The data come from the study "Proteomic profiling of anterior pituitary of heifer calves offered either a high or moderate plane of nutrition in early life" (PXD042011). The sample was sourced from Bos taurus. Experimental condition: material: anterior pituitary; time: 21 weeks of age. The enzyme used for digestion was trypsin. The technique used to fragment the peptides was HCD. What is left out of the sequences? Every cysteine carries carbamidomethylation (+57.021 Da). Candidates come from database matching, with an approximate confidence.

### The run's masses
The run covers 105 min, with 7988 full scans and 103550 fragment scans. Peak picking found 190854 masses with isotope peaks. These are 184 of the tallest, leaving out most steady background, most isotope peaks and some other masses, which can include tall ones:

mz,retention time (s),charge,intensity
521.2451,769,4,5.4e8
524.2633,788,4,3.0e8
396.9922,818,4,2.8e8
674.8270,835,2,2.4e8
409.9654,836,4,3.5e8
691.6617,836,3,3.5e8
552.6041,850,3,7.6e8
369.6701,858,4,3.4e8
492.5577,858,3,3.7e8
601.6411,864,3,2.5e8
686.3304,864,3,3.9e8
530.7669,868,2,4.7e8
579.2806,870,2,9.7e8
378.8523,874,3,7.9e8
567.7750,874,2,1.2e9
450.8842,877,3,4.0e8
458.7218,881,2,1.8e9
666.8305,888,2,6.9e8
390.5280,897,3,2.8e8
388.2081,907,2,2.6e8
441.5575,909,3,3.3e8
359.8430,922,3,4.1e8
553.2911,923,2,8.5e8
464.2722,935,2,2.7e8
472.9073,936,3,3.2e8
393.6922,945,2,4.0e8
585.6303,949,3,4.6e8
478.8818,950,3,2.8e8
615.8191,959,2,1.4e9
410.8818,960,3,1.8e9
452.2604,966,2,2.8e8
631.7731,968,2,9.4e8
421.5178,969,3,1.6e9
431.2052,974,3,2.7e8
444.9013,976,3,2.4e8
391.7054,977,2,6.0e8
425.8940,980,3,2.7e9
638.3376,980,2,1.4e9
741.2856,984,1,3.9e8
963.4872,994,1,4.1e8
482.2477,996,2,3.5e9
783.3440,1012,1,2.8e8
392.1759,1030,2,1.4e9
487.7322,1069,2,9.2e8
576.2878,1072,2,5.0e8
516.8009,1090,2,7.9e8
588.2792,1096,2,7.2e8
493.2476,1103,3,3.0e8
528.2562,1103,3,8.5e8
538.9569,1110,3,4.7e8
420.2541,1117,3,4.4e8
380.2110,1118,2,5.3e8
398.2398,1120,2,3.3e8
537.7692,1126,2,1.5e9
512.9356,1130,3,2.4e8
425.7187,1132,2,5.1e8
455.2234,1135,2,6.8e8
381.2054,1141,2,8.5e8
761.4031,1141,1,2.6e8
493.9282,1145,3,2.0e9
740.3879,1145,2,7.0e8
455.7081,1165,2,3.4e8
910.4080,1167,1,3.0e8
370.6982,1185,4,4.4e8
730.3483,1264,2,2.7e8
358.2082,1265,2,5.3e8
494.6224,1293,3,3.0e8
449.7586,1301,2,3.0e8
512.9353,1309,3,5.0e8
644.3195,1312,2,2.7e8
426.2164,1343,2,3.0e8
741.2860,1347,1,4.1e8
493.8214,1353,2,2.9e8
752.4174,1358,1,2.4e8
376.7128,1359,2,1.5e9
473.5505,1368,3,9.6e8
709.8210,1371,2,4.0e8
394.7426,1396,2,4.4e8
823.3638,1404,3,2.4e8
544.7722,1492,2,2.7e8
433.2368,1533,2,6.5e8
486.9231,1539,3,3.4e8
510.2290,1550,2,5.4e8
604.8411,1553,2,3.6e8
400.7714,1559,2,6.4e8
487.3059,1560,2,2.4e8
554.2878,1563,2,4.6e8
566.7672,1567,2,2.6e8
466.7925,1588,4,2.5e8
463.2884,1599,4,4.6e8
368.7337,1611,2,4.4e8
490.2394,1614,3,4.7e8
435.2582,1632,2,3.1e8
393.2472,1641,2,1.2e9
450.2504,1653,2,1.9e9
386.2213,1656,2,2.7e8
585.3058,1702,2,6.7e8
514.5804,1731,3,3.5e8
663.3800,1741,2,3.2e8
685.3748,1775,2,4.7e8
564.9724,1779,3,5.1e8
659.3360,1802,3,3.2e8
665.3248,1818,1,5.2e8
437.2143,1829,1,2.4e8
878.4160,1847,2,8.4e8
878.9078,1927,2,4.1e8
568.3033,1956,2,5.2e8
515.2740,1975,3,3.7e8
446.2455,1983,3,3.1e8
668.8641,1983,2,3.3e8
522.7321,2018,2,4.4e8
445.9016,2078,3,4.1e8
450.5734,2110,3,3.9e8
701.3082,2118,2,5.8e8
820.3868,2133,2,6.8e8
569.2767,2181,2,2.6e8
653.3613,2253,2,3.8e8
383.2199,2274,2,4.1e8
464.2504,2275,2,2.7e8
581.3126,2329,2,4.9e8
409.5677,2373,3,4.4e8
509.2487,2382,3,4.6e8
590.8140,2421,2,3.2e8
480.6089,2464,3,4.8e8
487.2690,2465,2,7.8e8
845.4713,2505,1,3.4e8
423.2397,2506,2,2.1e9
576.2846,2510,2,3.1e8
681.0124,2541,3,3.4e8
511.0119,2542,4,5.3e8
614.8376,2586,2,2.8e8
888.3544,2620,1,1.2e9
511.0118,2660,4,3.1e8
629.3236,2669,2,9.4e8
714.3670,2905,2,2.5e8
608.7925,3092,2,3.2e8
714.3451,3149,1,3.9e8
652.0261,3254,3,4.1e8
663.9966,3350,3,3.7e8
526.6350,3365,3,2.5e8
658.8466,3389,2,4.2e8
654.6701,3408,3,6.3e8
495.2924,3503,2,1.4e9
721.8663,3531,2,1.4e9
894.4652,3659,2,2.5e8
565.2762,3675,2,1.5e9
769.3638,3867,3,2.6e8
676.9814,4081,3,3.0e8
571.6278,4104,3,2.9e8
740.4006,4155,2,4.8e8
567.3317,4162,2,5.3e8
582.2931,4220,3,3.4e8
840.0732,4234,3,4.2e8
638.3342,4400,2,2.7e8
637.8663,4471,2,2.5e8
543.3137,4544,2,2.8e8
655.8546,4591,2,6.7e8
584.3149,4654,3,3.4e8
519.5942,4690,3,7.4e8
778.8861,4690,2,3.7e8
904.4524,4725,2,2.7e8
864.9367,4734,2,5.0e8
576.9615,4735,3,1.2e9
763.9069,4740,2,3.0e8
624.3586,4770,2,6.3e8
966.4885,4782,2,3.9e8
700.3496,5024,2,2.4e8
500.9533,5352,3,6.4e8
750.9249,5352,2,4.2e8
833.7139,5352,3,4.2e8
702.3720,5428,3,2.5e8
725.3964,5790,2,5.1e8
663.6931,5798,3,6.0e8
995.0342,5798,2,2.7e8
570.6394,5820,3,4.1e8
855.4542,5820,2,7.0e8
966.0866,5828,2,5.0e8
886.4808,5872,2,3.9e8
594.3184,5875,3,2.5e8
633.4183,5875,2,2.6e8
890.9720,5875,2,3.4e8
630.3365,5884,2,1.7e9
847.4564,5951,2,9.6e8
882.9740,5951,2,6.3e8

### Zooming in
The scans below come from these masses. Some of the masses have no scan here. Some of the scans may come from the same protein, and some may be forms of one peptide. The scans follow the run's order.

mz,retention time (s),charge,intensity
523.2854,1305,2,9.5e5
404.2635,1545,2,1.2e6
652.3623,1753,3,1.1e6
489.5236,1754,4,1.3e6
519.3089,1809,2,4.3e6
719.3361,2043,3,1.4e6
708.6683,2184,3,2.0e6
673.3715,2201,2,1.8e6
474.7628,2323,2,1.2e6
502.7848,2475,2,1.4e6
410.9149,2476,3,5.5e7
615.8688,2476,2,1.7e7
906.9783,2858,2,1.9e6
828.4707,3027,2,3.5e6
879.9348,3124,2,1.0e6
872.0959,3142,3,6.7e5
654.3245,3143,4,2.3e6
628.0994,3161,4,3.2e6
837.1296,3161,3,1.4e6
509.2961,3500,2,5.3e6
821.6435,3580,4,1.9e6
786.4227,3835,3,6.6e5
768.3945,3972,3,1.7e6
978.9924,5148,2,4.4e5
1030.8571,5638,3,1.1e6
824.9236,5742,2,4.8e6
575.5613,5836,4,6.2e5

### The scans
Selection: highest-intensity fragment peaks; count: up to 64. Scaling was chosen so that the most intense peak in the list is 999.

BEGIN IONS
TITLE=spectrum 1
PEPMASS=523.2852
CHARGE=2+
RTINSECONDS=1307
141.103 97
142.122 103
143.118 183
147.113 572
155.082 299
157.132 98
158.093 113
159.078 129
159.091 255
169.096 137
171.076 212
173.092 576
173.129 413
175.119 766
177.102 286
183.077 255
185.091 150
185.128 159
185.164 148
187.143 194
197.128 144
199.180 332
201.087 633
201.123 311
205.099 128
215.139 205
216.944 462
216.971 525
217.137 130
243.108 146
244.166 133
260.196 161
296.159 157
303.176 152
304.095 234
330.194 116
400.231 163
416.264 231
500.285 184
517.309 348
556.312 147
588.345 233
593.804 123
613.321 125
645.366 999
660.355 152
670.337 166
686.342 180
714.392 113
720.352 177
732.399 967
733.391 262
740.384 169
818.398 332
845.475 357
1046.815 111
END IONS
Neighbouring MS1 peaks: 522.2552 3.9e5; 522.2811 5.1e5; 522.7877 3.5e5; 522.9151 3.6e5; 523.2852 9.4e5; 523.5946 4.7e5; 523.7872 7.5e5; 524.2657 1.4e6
Candidates:
* EALSGATLQR: high, 99%
Fragment ions: 175.119 [y1]; 303.176 [y2]; 416.264 [y3]; 517.309 [y4]; 588.345 [y5]; 645.366 [y6]; 732.399 [y7]; 845.475 [y8]; 201.087 [b2]; 158.093 [y1-NH3]; 500.285 [y4-NH3]; 714.392 [y7-H2O]; 183.077 [b2-H2O]; 296.159 [b3-H2O]; 173.092 [a2]; 157.132 [AL-CO internal]; 173.129 [LS-CO internal]; 185.128 [AL internal]; 187.143 [TL-CO internal]; 197.128 [TL-H2O internal]; 201.123 [LS internal]; 215.139 [TL internal]

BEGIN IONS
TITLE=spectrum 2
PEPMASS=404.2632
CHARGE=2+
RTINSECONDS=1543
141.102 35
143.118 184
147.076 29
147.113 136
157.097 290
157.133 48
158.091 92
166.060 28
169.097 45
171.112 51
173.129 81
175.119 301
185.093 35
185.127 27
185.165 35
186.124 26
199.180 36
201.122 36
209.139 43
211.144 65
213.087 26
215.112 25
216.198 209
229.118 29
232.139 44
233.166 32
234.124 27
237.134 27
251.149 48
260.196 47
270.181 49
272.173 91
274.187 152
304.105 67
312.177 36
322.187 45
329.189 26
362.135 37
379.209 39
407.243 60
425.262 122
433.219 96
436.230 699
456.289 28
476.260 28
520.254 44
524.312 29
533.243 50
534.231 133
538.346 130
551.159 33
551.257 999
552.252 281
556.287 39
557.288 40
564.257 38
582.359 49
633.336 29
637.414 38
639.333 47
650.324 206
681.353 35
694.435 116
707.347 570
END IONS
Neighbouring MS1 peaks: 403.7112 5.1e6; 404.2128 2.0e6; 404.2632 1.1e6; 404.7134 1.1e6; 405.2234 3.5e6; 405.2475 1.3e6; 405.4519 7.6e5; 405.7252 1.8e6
Candidates:
* LGVILHR: fairly high, 95%
* IGVHLIR: very low, 5%
More than one sequence is compatible with the scan.
Fragment ions under the best match: 175.119 [y1]; 312.177 [y2]; 425.262 [y3]; 538.346 [y4]; 637.414 [y5]; 694.435 [y6]; 171.112 [b2]; 270.181 [b3]; 158.091 [y1-NH3]; 143.118 [a2]

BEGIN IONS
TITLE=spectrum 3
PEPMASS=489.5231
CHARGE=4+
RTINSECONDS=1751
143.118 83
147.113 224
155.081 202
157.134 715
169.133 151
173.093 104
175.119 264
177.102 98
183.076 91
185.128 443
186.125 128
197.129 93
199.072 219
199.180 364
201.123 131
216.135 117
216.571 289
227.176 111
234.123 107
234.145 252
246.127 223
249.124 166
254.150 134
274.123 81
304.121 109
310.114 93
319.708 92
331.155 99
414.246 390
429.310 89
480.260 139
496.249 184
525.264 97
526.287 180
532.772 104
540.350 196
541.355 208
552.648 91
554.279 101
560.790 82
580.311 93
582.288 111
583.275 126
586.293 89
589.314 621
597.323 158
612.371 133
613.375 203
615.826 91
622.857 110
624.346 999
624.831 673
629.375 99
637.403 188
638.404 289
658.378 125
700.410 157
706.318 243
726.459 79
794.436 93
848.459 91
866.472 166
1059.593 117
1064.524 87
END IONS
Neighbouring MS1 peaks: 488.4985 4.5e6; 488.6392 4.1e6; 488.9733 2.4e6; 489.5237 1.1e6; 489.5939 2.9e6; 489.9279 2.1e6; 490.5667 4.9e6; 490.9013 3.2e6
Candidates:
* EAVSGPVAGKPFRPQSLSK: fairly high, 90%
Fragment ions: 147.113 [y1]; 234.145 [y2]; 1059.593 [y9]; 622.857 [y11^2]; 658.378 [y12^2]; 552.648 [y16^3]; 216.135 [y2-H2O]; 183.076 [b2-H2O]; 173.093 [a2]

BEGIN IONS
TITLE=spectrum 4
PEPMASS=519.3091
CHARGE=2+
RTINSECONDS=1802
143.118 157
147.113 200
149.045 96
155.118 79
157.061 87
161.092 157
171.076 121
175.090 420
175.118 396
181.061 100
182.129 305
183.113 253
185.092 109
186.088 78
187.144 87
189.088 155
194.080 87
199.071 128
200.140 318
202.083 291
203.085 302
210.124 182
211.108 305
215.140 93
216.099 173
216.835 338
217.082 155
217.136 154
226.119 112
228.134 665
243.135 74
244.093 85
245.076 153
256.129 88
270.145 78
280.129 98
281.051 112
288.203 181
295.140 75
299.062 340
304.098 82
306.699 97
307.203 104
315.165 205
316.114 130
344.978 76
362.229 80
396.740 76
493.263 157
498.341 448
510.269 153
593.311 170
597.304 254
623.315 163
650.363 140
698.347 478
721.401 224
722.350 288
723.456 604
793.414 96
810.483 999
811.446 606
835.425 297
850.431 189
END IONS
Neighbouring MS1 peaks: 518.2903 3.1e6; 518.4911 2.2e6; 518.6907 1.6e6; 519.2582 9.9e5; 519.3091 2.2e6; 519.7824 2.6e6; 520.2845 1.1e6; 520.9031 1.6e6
Candidates:
* VQSPQPLLR: high, 98%
Fragment ions: 175.118 [y1]; 288.203 [y2]; 498.341 [y4]; 723.456 [y6]; 362.229 [y6^2]; 810.483 [y7]; 228.134 [b2]; 315.165 [b3]; 396.740 [y7-H2O^2]; 210.124 [b2-H2O]; 211.108 [b2-NH3]; 200.140 [a2]

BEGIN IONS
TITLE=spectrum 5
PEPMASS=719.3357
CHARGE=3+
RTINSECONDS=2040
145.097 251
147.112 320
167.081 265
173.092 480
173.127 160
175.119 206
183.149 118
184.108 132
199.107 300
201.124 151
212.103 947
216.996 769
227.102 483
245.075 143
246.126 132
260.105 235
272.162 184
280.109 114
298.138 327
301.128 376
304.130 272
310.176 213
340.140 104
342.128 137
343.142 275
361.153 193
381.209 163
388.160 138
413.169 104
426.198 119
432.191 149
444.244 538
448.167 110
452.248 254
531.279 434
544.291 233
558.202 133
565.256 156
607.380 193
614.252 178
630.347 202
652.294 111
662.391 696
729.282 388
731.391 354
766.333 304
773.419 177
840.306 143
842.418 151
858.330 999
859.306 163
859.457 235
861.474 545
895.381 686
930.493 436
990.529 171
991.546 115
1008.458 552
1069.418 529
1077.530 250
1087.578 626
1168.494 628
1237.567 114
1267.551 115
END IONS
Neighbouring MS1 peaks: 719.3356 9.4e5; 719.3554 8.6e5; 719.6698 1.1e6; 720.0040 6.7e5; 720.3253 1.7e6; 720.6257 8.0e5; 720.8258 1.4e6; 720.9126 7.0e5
Candidates:
* HYSPEDEPNPEAQPIAAYK: high, 99%
Fragment ions: 147.112 [y1]; 310.176 [y2]; 381.209 [y3]; 452.248 [y4]; 662.391 [y6]; 861.474 [y8]; 990.529 [y9]; 1087.578 [y10]; 544.291 [y10^2]; 301.128 [b2]; 388.160 [b3]; 614.252 [b5]; 729.282 [b6]; 858.330 [b7]; 1069.418 [b9]; 773.419 [y7-NH3]; 840.306 [b7-H2O]; 298.138 [PEA internal]; 342.128 [PED internal]; 426.198 [PEAQ internal]
Likely co-fragmented peptide: TAVCIENSCMVR (2+), giving 173.092 [b2]; 175.119 [y1]; 272.162 [b3]; 432.191 [b4]; 565.256 [y4]; 766.333 [y6]; 1008.458 [y8]; 1168.494 [y9]; 1267.551 [y10]

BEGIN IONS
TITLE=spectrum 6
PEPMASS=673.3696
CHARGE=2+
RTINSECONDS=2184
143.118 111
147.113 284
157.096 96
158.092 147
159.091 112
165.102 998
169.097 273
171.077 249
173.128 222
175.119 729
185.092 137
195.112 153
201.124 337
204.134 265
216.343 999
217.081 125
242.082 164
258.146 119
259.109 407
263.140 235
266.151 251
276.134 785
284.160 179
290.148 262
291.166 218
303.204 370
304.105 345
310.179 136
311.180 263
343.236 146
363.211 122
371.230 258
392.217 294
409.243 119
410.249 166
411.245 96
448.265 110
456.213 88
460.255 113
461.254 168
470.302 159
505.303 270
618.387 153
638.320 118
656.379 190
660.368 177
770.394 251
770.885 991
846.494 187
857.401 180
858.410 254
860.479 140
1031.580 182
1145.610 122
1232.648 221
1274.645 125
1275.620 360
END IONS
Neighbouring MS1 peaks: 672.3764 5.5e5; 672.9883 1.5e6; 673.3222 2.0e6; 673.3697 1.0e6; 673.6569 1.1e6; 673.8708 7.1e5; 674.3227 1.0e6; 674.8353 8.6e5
Candidates:
* ISNGQDLIITGSK: high, 99%
Fragment ions: 147.113 [y1]; 291.166 [y3]; 392.217 [y4]; 505.303 [y5]; 618.387 [y6]; 846.494 [y8]; 1031.580 [y10]; 1145.610 [y11]; 1232.648 [y12]; 201.124 [b2]; 173.128 [a2]

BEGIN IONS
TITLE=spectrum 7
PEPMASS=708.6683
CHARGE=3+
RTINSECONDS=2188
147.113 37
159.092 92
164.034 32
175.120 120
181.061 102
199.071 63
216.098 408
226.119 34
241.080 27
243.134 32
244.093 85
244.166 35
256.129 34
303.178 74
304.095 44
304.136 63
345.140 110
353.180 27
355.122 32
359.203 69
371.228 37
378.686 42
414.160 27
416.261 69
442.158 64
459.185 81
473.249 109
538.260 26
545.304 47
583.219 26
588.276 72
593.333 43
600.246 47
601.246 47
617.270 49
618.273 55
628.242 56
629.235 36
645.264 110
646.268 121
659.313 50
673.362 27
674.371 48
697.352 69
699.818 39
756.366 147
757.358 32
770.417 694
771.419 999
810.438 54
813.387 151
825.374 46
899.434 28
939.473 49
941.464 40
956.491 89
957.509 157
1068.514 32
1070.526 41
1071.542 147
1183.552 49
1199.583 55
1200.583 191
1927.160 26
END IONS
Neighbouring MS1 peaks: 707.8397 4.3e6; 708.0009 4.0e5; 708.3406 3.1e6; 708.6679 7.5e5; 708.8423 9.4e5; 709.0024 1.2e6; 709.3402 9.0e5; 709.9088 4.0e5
Candidates:
* KIEYYLEEDQGPADNPSR: high, 99%
Fragment ions: 175.120 [y1]; 359.203 [y3]; 473.249 [y4]; 588.276 [y5]; 659.313 [y6]; 756.366 [y7]; 378.686 [y7^2]; 813.387 [y8]; 371.228 [b3]; 697.352 [b5]; 810.438 [b6]; 939.473 [b7]; 1068.514 [b8]; 1183.552 [b9]
Likely co-fragmented peptide: SQENWPQELQR (2+), giving 216.098 [b2]; 303.178 [y2]; 345.140 [b3]; 416.261 [y3]; 459.185 [b4]; 545.304 [y4]; 645.264 [b5]; 673.362 [y5]; 770.417 [y6]; 956.491 [y7]; 1199.583 [y9]

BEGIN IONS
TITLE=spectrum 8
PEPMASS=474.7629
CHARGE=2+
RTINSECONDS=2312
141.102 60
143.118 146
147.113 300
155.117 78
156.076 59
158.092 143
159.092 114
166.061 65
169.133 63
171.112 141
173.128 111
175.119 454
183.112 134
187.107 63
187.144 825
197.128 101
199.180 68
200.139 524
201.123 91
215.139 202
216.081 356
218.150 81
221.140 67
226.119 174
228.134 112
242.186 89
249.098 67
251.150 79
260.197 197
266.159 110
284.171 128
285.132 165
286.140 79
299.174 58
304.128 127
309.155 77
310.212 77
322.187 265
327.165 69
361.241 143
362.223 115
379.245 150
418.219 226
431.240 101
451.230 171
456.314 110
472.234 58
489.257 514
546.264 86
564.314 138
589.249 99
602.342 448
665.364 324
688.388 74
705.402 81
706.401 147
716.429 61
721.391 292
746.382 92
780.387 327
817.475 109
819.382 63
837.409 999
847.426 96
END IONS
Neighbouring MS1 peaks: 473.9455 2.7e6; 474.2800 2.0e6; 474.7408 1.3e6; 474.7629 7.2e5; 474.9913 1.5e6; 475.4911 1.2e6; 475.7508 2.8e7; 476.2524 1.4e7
Candidates:
* NIASTLMAK: fairly high, 90%
Fragment ions: 147.113 [y1]; 218.150 [y2]; 721.391 [y7]; 228.134 [b2]; 299.174 [b3]; 201.123 [y2-NH3]; 200.139 [a2]
Likely co-fragmented peptide: IGDTIEFR (2+), giving 171.112 [b2]; 175.119 [y1]; 286.140 [b3]; 322.187 [y2]; 451.230 [y3]; 564.314 [y4]; 665.364 [y5]; 780.387 [y6]; 837.409 [y7]

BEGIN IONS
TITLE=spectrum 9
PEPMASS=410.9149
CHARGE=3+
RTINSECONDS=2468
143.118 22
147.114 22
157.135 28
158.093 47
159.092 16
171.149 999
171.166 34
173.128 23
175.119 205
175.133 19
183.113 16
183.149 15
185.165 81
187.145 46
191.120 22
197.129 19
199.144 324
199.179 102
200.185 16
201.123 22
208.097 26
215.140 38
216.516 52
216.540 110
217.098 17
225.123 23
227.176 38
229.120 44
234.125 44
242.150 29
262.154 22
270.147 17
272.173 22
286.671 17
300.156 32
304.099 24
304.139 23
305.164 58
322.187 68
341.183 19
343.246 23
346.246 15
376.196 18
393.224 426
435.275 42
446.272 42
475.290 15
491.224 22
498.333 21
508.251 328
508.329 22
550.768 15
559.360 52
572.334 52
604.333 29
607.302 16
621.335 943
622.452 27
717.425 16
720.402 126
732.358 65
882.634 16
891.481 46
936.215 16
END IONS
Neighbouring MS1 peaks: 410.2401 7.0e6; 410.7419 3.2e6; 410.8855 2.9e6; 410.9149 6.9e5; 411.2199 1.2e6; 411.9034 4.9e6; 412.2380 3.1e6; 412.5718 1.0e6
Candidates:
* LLLSSLEEAKK: fairly high, 90%
Fragment ions: 147.114 [y1]; 346.246 [y3]; 475.290 [y4]; 604.333 [y5]; 891.481 [y8]; 227.176 [b2]; 199.179 [a2]

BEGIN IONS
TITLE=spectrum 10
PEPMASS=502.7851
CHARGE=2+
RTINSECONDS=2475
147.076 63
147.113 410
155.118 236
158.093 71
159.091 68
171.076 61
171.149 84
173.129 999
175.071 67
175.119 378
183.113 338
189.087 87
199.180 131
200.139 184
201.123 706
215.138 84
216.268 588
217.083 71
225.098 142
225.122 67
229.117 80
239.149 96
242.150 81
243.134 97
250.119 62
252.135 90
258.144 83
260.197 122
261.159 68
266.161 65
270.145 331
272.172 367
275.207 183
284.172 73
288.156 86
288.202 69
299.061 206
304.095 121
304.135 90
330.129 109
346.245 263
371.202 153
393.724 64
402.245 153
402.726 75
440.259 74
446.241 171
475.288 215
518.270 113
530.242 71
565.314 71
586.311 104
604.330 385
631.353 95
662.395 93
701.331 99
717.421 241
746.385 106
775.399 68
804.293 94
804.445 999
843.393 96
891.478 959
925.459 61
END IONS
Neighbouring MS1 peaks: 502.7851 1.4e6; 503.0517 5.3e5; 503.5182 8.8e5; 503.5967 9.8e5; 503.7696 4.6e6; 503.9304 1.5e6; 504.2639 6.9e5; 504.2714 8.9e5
Relative to scan 9, this peptide measures about 226.17 Da lighter. The two peak together, so the shorter may have broken off the longer in the ion source. Shared peaks include scan 9's y1, y3, y4, y5 and y8.
Candidates:
* LSSLEEAKK: high, 99%
Fragment ions: 147.113 [y1]; 275.207 [y2]; 346.245 [y3]; 475.288 [y4]; 604.330 [y5]; 717.421 [y6]; 804.445 [y7]; 402.726 [y7^2]; 891.478 [y8]; 446.241 [y8^2]; 201.123 [b2]; 288.156 [b3]; 393.724 [y7-H2O^2]; 183.113 [b2-H2O]; 270.145 [b3-H2O]; 173.129 [a2]; 147.076 [SS-CO internal]; 175.071 [SS internal]; 200.139 [AK internal]; 215.138 [LE-CO internal]; 225.122 [LE-H2O internal]; 243.134 [LE internal]; 330.129 [EEA internal]

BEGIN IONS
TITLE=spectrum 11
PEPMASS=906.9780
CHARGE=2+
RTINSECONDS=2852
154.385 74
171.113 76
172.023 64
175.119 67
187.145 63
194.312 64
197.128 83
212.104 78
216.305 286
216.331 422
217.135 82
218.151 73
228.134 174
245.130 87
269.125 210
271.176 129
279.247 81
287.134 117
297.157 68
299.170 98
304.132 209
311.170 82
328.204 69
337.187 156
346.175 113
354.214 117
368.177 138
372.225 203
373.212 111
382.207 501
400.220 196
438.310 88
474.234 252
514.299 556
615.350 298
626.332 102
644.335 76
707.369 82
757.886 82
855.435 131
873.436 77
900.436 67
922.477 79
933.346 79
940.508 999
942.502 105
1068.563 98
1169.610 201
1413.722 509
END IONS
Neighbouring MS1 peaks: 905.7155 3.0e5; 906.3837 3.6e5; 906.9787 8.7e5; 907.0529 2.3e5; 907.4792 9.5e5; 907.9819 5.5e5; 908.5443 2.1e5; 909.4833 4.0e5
Candidates:
* LGGATPFTQPEVTPAQAK: high, 99%
Fragment ions: 218.151 [y2]; 514.299 [y5]; 615.350 [y6]; 940.508 [y9]; 1068.563 [y10]; 1169.610 [y11]; 1413.722 [y13]; 707.369 [y13^2]; 757.886 [y14^2]; 171.113 [b2]; 228.134 [b3]; 299.170 [b4]; 400.220 [b5]; 644.335 [b7]; 873.436 [b9]; 382.207 [b5-H2O]; 626.332 [b7-H2O]; 855.435 [b9-H2O]; 271.176 [a4]; 372.225 [a5]; 217.135 [PF-CO internal]; 245.130 [PF internal]; 287.134 [GGAT internal]; 297.157 [PAQ internal]; 346.175 [TPF internal]; 474.234 [PFTQ internal]

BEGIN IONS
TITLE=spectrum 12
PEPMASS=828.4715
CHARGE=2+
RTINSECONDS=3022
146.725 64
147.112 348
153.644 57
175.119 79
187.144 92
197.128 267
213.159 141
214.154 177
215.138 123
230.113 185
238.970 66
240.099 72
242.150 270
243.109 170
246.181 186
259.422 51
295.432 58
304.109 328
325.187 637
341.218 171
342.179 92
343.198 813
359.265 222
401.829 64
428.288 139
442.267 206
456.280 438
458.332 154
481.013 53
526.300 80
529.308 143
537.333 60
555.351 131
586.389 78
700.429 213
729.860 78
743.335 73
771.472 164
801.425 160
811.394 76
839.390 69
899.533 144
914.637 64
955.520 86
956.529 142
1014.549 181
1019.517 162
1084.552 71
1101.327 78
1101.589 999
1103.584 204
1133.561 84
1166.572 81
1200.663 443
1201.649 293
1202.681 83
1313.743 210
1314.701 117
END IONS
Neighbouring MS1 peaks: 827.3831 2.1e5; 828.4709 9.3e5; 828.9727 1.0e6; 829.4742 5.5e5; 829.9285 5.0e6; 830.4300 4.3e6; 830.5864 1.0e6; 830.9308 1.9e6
Candidates:
* ITQLVSDQANQVLVK: high, 99%
Fragment ions: 147.112 [y1]; 246.181 [y2]; 359.265 [y3]; 458.332 [y4]; 586.389 [y5]; 700.429 [y6]; 771.472 [y7]; 899.533 [y8]; 1014.549 [y9]; 1101.589 [y10]; 1200.663 [y11]; 1313.743 [y12]; 215.138 [b2]; 343.198 [b3]; 456.280 [b4]; 555.351 [b5]; 1084.552 [y10-NH3]; 197.128 [b2-H2O]; 325.187 [b3-H2O]; 537.333 [b5-H2O]; 187.144 [a2]; 428.288 [a4]; 213.159 [LV internal]; 214.154 [QL-CO internal]; 230.113 [TQ internal]; 242.150 [QL internal]; 243.109 [NQ internal]; 341.218 [QLV internal]; 342.179 [NQV internal]; 442.267 [TQLV internal]

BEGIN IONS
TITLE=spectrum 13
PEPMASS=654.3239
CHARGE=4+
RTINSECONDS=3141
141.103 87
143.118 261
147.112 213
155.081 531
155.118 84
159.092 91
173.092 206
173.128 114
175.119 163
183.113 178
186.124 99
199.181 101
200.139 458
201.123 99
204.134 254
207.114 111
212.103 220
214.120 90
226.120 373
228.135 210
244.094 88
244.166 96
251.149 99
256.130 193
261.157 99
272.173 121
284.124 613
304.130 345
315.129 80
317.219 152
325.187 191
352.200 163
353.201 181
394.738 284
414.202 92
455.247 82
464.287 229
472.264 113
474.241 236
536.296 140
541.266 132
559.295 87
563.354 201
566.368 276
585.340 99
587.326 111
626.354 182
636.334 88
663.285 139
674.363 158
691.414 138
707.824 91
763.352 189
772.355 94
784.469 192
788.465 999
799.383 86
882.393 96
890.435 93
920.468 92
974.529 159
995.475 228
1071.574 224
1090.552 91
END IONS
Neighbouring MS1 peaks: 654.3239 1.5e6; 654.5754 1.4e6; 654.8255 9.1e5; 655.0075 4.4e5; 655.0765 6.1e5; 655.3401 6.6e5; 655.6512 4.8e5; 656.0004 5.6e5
Candidates:
* ERIEGCHICTSVTPGEPQVFLGK: high, 99%
Fragment ions: 147.112 [y1]; 204.134 [y2]; 317.219 [y3]; 464.287 [y4]; 563.354 [y5]; 691.414 [y6]; 788.465 [y7]; 394.738 [y7^2]; 974.529 [y9]; 1071.574 [y10]; 536.296 [y10^2]; 882.393 [b7]; 995.475 [b8]; 772.355 [b13^2]; 186.124 [y2-H2O]; 256.130 [b4-NH3^2]; 663.285 [b11-H2O^2]; 763.352 [b13-H2O^2]; 284.124 [PGE internal]; 325.187 [PQV internal]; 585.340 [PQVFL internal]
Likely co-fragmented peptide: EAPNPIHLTVDTSLQNGR (3+), giving 175.119 [y1]; 474.241 [y4]; 587.326 [y5]; 674.363 [y6]; 890.435 [y8]; 1090.552 [y10]

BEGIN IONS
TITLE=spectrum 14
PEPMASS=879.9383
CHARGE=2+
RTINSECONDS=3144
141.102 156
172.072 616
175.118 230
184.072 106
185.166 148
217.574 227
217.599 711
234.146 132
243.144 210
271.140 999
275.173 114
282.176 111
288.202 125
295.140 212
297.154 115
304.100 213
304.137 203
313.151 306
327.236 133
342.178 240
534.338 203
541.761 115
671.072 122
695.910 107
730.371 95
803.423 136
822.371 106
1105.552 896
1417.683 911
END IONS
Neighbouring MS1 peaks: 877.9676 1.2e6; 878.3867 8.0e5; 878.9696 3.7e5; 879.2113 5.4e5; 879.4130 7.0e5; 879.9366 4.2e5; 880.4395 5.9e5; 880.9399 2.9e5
Candidates:
* GNVAPSQPEETDVFLR: fairly high, 90%
Fragment ions: 175.118 [y1]; 288.202 [y2]; 534.338 [y4]; 1105.552 [y9]; 1417.683 [y12]; 172.072 [b2]; 271.140 [b3]; 342.178 [b4]; 243.144 [a3]; 295.140 [PSQ-H2O internal]; 313.151 [PSQ internal]

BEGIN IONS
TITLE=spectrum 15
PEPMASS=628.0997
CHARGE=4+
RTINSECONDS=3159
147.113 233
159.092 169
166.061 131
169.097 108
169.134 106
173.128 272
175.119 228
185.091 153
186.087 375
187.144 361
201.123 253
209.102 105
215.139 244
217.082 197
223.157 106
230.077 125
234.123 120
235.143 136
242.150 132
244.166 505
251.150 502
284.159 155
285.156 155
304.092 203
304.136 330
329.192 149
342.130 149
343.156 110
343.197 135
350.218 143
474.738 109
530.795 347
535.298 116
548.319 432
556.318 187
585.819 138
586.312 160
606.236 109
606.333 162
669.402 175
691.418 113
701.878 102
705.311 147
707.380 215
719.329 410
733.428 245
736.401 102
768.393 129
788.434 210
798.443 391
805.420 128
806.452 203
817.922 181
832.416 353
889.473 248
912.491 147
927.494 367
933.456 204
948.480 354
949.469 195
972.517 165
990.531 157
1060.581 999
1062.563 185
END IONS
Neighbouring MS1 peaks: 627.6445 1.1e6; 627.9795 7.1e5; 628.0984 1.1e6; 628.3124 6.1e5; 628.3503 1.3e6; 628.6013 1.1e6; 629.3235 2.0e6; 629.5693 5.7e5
Candidates:
* ANVIHATVTTVTLQPTEGKPLYR: high, 99%
Fragment ions: 175.119 [y1]; 548.319 [y4]; 733.428 [y6]; 1060.581 [y9]; 530.795 [y9^2]; 701.878 [y12^2]; 186.087 [b2]; 285.156 [b3]; 535.298 [b5]; 606.333 [b6]; 707.380 [b7]; 806.452 [b8]; 585.819 [y10-H2O^2]; 586.312 [y10-NH3^2]; 788.434 [b8-H2O]; 990.531 [b10-H2O]; 343.197 [TLQ internal]; 350.218 [VIH internal]

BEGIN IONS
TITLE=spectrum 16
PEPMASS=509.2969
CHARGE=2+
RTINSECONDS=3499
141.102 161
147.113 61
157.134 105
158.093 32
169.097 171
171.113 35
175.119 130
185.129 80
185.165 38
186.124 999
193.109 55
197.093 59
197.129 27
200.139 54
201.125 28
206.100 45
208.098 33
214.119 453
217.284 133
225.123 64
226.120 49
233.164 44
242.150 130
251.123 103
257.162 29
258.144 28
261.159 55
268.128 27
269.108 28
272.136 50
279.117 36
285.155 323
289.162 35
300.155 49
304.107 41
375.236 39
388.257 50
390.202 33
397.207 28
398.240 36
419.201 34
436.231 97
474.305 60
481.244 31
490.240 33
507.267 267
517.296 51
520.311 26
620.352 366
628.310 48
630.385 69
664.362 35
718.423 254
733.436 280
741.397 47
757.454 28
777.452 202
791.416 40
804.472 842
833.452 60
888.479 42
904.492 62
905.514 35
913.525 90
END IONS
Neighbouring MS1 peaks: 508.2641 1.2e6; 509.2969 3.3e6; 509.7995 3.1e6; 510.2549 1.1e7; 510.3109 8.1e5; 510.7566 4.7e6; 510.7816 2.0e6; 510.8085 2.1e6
Candidates:
* NVALLAFNR: high, 99%
Fragment ions: 175.119 [y1]; 289.162 [y2]; 436.231 [y3]; 507.267 [y4]; 620.352 [y5]; 733.436 [y6]; 804.472 [y7]; 214.119 [b2]; 285.155 [b3]; 398.240 [b4]; 158.093 [y1-NH3]; 272.136 [y2-NH3]; 419.201 [y3-NH3]; 490.240 [y4-NH3]; 197.093 [b2-NH3]; 268.128 [b3-NH3]; 186.124 [a2]; 257.162 [a3]; 157.134 [AL-CO internal]; 171.113 [VA internal]; 185.129 [AL internal]

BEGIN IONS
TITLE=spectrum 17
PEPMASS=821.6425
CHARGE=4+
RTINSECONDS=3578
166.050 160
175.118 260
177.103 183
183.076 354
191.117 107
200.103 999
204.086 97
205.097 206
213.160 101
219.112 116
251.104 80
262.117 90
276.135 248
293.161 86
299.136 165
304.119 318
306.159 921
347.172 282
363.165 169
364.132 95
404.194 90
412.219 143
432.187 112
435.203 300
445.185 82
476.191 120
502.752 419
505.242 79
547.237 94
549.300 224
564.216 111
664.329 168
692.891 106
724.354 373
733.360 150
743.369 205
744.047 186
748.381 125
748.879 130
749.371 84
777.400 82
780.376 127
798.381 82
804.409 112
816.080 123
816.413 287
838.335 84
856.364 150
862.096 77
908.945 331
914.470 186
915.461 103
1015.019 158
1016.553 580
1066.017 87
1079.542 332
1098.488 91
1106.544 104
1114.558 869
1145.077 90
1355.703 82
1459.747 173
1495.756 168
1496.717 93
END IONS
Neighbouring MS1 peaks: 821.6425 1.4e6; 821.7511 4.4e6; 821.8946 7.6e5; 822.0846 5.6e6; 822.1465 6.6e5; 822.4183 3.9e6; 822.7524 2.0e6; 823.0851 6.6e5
Candidates:
* AQYSMAGFAQPSNLPSHPVQAADHLDSISSR selected as M+1: low, 45%
* AQYSMAGFAQ[+0.9840]PSNLPSHPVQAADHLDSISSR: low, 40%
* another sequence or form: very low, 15%
Either deamidation, or the instrument picked a heavier isotope.
Fragment ions under the best match: 175.118 [y1]; 549.300 [y5]; 664.329 [y6]; 777.400 [y7]; 914.470 [y8]; 1495.756 [y14]; 748.381 [y14^2]; 908.945 [y17^2]; 1066.017 [y20^2]; 1114.558 [y21^2]; 743.369 [y21^3]; 200.103 [b2]; 363.165 [b3]; 856.364 [b8]; 183.076 [b2-NH3]; 432.187 [b4-H2O]; 564.216 [b5-NH3]; 276.135 [AGF internal]; 299.136 [PSN internal]; 347.172 [FAQ internal]; 404.194 [GFAQ internal]; 412.219 [PSNL internal]; 748.879 [y14^2+i]

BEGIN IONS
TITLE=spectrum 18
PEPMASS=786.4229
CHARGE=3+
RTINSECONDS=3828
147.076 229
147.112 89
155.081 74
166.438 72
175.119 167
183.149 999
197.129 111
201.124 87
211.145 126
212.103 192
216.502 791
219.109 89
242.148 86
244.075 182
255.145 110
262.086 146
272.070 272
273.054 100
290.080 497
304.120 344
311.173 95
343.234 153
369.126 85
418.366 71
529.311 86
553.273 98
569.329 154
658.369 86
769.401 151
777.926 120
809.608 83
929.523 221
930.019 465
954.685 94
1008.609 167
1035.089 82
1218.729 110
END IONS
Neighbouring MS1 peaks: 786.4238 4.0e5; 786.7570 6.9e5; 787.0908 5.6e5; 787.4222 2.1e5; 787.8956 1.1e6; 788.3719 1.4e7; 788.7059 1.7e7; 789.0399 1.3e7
Candidates:
* ECPIPNVQNSPIPTKLPEPVK: fairly high, 90%
Fragment ions: 147.112 [y1]; 343.234 [y3]; 569.329 [y5]; 1008.609 [y9]; 1218.729 [y11]; 929.523 [y17^2]; 290.080 [b2]; 272.070 [b2-H2O]; 369.126 [b3-H2O]; 262.086 [a2]; 311.173 [PNV internal]; 553.273 [PNVQN internal]; 930.019 [y17^2+i]

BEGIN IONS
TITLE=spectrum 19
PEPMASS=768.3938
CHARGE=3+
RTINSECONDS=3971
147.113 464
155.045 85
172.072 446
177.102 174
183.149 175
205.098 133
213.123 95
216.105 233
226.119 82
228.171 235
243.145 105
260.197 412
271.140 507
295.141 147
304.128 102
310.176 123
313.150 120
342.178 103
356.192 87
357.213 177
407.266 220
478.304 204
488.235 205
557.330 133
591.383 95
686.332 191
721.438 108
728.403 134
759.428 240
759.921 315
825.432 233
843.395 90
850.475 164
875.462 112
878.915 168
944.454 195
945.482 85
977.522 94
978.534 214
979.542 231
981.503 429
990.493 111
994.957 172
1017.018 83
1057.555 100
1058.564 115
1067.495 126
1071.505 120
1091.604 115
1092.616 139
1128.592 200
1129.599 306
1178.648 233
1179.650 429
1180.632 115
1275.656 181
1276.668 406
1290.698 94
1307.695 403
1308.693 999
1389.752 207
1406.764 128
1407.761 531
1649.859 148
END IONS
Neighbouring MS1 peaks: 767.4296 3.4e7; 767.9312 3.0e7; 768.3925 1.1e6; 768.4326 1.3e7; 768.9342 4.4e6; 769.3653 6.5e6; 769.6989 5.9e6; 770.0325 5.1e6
Compared with scan 14, this peptide measures about 544.30 Da heavier. Shared peaks include that scan's b2, b3 and b4. Moved by the same mass: scan 14's y9 to 1649.859 (y14 here).
Candidates:
* GNVAPSQPEETDVFLRAPFTK: fairly high, 90%
Fragment ions: 147.113 [y1]; 1649.859 [y14]; 825.432 [y14^2]; 981.503 [y17^2]; 1017.018 [y18^2]; 172.072 [b2]; 271.140 [b3]; 342.178 [b4]; 1057.555 [y19-H2O^2]; 155.045 [b2-NH3]; 243.145 [a3]; 295.141 [PSQ-H2O internal]; 313.150 [PSQ internal]

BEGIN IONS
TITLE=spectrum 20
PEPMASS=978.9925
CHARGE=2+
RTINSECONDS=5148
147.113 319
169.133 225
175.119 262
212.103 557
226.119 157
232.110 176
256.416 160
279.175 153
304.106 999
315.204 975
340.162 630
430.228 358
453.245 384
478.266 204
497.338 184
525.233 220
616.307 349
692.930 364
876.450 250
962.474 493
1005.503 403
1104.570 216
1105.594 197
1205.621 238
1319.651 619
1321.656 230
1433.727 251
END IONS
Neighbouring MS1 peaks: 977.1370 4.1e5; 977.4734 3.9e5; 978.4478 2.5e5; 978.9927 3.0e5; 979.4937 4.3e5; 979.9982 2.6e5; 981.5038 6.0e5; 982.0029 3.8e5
Candidates:
* ANPNQLNTVEFLWDPAK: high, 99%
Fragment ions: 147.113 [y1]; 315.204 [y3]; 430.228 [y4]; 616.307 [y5]; 876.450 [y7]; 1005.503 [y8]; 1104.570 [y9]; 1205.621 [y10]; 1319.651 [y11]; 525.233 [b5]; 212.103 [NP internal]; 340.162 [PNQ internal]; 453.245 [PNQL internal]

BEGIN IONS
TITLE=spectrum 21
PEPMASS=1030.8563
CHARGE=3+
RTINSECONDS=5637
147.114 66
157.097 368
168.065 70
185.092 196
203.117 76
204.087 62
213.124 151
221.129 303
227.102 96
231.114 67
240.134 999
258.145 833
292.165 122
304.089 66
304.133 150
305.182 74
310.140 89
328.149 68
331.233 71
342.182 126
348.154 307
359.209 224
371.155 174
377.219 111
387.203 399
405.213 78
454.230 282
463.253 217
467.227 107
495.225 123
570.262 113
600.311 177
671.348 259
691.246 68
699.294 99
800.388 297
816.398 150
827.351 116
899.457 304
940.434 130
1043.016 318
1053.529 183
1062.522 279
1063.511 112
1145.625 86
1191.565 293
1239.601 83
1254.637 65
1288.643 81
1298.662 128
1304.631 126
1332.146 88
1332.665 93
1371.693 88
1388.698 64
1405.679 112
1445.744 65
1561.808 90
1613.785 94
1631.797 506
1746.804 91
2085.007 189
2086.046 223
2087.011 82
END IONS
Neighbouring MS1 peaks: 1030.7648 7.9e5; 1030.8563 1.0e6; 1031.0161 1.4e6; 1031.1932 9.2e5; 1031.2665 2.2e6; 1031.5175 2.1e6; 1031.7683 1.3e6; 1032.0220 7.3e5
Candidates:
* SPYFSGSSAFSPTIVSSDKETIEIIDLAK selected as M+1: low, 60%
* another sequence or form: low, 40%
Fragment ions: 147.114 [y1]; 331.233 [y3]; 1561.808 [y14]; 1254.637 [y24^2]; 1371.693 [y26^2]; 185.092 [b2]; 348.154 [b3]; 495.225 [b4]; 157.097 [a2]; 467.227 [a4]

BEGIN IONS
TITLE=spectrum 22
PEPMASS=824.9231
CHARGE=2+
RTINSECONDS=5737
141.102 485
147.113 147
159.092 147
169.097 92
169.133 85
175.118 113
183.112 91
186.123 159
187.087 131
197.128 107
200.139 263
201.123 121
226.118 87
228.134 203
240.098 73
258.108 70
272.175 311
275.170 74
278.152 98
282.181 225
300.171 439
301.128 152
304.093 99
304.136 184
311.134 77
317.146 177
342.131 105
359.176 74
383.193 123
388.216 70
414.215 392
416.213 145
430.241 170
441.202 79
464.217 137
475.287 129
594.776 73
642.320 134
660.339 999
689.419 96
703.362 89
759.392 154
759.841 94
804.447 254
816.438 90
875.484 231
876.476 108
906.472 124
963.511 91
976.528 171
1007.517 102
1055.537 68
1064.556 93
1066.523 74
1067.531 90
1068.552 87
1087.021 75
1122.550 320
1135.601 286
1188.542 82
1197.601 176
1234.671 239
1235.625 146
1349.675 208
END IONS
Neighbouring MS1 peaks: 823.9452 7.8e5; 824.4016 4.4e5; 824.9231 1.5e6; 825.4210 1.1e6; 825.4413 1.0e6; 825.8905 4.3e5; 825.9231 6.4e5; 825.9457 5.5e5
Candidates:
* LWNIDTFVPVGEMK: high, 99%
Fragment ions: 147.113 [y1]; 278.152 [y2]; 464.217 [y4]; 660.339 [y6]; 906.472 [y8]; 1007.517 [y9]; 1122.550 [y10]; 1235.625 [y11]; 1349.675 [y12]; 300.171 [b2]; 414.215 [b3]; 642.320 [b5]; 1068.552 [b9-H2O]; 272.175 [a2]; 383.193 [PVGE internal]; 159.092 [immonium W]
Likely co-fragmented peptide: TSQVVATFLDELAQK (2+), giving 275.170 [y2]; 317.146 [b3]; 416.213 [b4]; 703.362 [y6]; 963.511 [y8]; 1064.556 [y9]; 1135.601 [y10]; 1234.671 [y11]

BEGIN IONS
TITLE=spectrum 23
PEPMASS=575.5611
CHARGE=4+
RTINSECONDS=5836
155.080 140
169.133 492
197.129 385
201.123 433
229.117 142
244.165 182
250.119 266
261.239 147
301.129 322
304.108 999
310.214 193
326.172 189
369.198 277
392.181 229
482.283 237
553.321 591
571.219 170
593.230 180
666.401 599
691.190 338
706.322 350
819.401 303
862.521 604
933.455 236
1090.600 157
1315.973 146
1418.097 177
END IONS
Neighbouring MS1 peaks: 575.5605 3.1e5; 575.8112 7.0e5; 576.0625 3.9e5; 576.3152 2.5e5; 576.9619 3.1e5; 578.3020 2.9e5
Candidates:
* YHYELLNYIDLPVLAIHGR: high, 99%
Fragment ions: 369.198 [y3]; 482.283 [y4]; 553.321 [y5]; 666.401 [y6]; 862.521 [y8]; 301.129 [b2]; 593.230 [b4]; 706.322 [b5]; 819.401 [b6]; 933.455 [b7]; 169.133 [PV-CO internal]; 197.129 [PV internal]; 201.123 [ID-CO internal]; 229.117 [ID internal]; 310.214 [LPV internal]; 326.172 [DLP internal]; 392.181 [YID internal]

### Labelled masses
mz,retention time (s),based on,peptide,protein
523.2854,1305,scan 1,EALSGATLQR,CROCC
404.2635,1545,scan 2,LGVILHR,MON2
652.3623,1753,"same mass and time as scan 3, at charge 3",EAVSGPVAGKPFRPQSLSK,AAK1
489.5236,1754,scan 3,EAVSGPVAGKPFRPQSLSK,AAK1
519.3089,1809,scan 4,VQSPQPLLR,PCYOX1L
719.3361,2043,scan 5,HYSPEDEPNPEAQPIAAYK,AAK1
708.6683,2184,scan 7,KIEYYLEEDQGPADNPSR,CEP41
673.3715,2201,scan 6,ISNGQDLIITGSK,KIF21A
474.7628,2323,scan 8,NIASTLMAK,PRPF6
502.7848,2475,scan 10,LSSLEEAKK,CLU
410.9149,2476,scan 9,LLLSSLEEAKK,CLU
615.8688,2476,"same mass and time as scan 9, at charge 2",LLLSSLEEAKK,CLU
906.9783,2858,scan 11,LGGATPFTQPEVTPAQAK,AAK1
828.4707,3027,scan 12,ITQLVSDQANQVLVK,KIF21A
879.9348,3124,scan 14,GNVAPSQPEETDVFLR,AAK1
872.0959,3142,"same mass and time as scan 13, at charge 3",ERIEGCHICTSVTPGEPQVFLGK,KIF21A
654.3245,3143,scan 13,ERIEGCHICTSVTPGEPQVFLGK,KIF21A
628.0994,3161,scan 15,ANVIHATVTTVTLQPTEGKPLYR,PCYOX1L
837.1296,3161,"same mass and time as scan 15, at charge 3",ANVIHATVTTVTLQPTEGKPLYR,PCYOX1L
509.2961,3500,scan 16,NVALLAFNR,PCYOX1L
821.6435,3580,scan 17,AQYSMAGFAQPSNLPSHPVQAADHLDSISSR selected as M+1 (uncertain),AAK1
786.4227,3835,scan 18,ECPIPNVQNSPIPTKLPEPVK,AAK1
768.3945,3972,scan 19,GNVAPSQPEETDVFLRAPFTK,AAK1
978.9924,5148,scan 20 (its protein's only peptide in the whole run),ANPNQLNTVEFLWDPAK,TFCP2 (rests on one peptide)
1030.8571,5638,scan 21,SPYFSGSSAFSPTIVSSDKETIEIIDLAK selected as M+1 (uncertain),"KIF21A, if the peptide is right"
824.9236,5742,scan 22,LWNIDTFVPVGEMK,KIF21A
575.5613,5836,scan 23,YHYELLNYIDLPVLAIHGR,DDX18

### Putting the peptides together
- Scans 3, 5, 11, 14, 17, 18 and 19: 7 peptides of AP2-associated protein kinase 1 (AAK1, H2XJE8). These scans cover residues 319-339, 956-973, 1025-1045, 1088-1118, 1140-1158 and 1162-1180 of its 1226 residues.
- Scans 4, 15 and 16: 3 peptides of Prenylcysteine oxidase 1-like (PCYOX1L, Q0P5H1). These scans cover residues 258-280, 394-402 and 463-471 of its 492 residues.
- Scans 6, 12, 13 and 22: 4 peptides of Kinesin-like protein KIF21A (KIF21A, A0AAA9S5G5). These scans cover residues 23-45, 453-467, 1502-1514 and 1609-1622 of its 1673 residues. Scan 21 may belong here too.
- Scans 9 and 10: 2 peptides of Clusterin (CLU, P17697). These scans cover residues 63-73 of its 439 residues.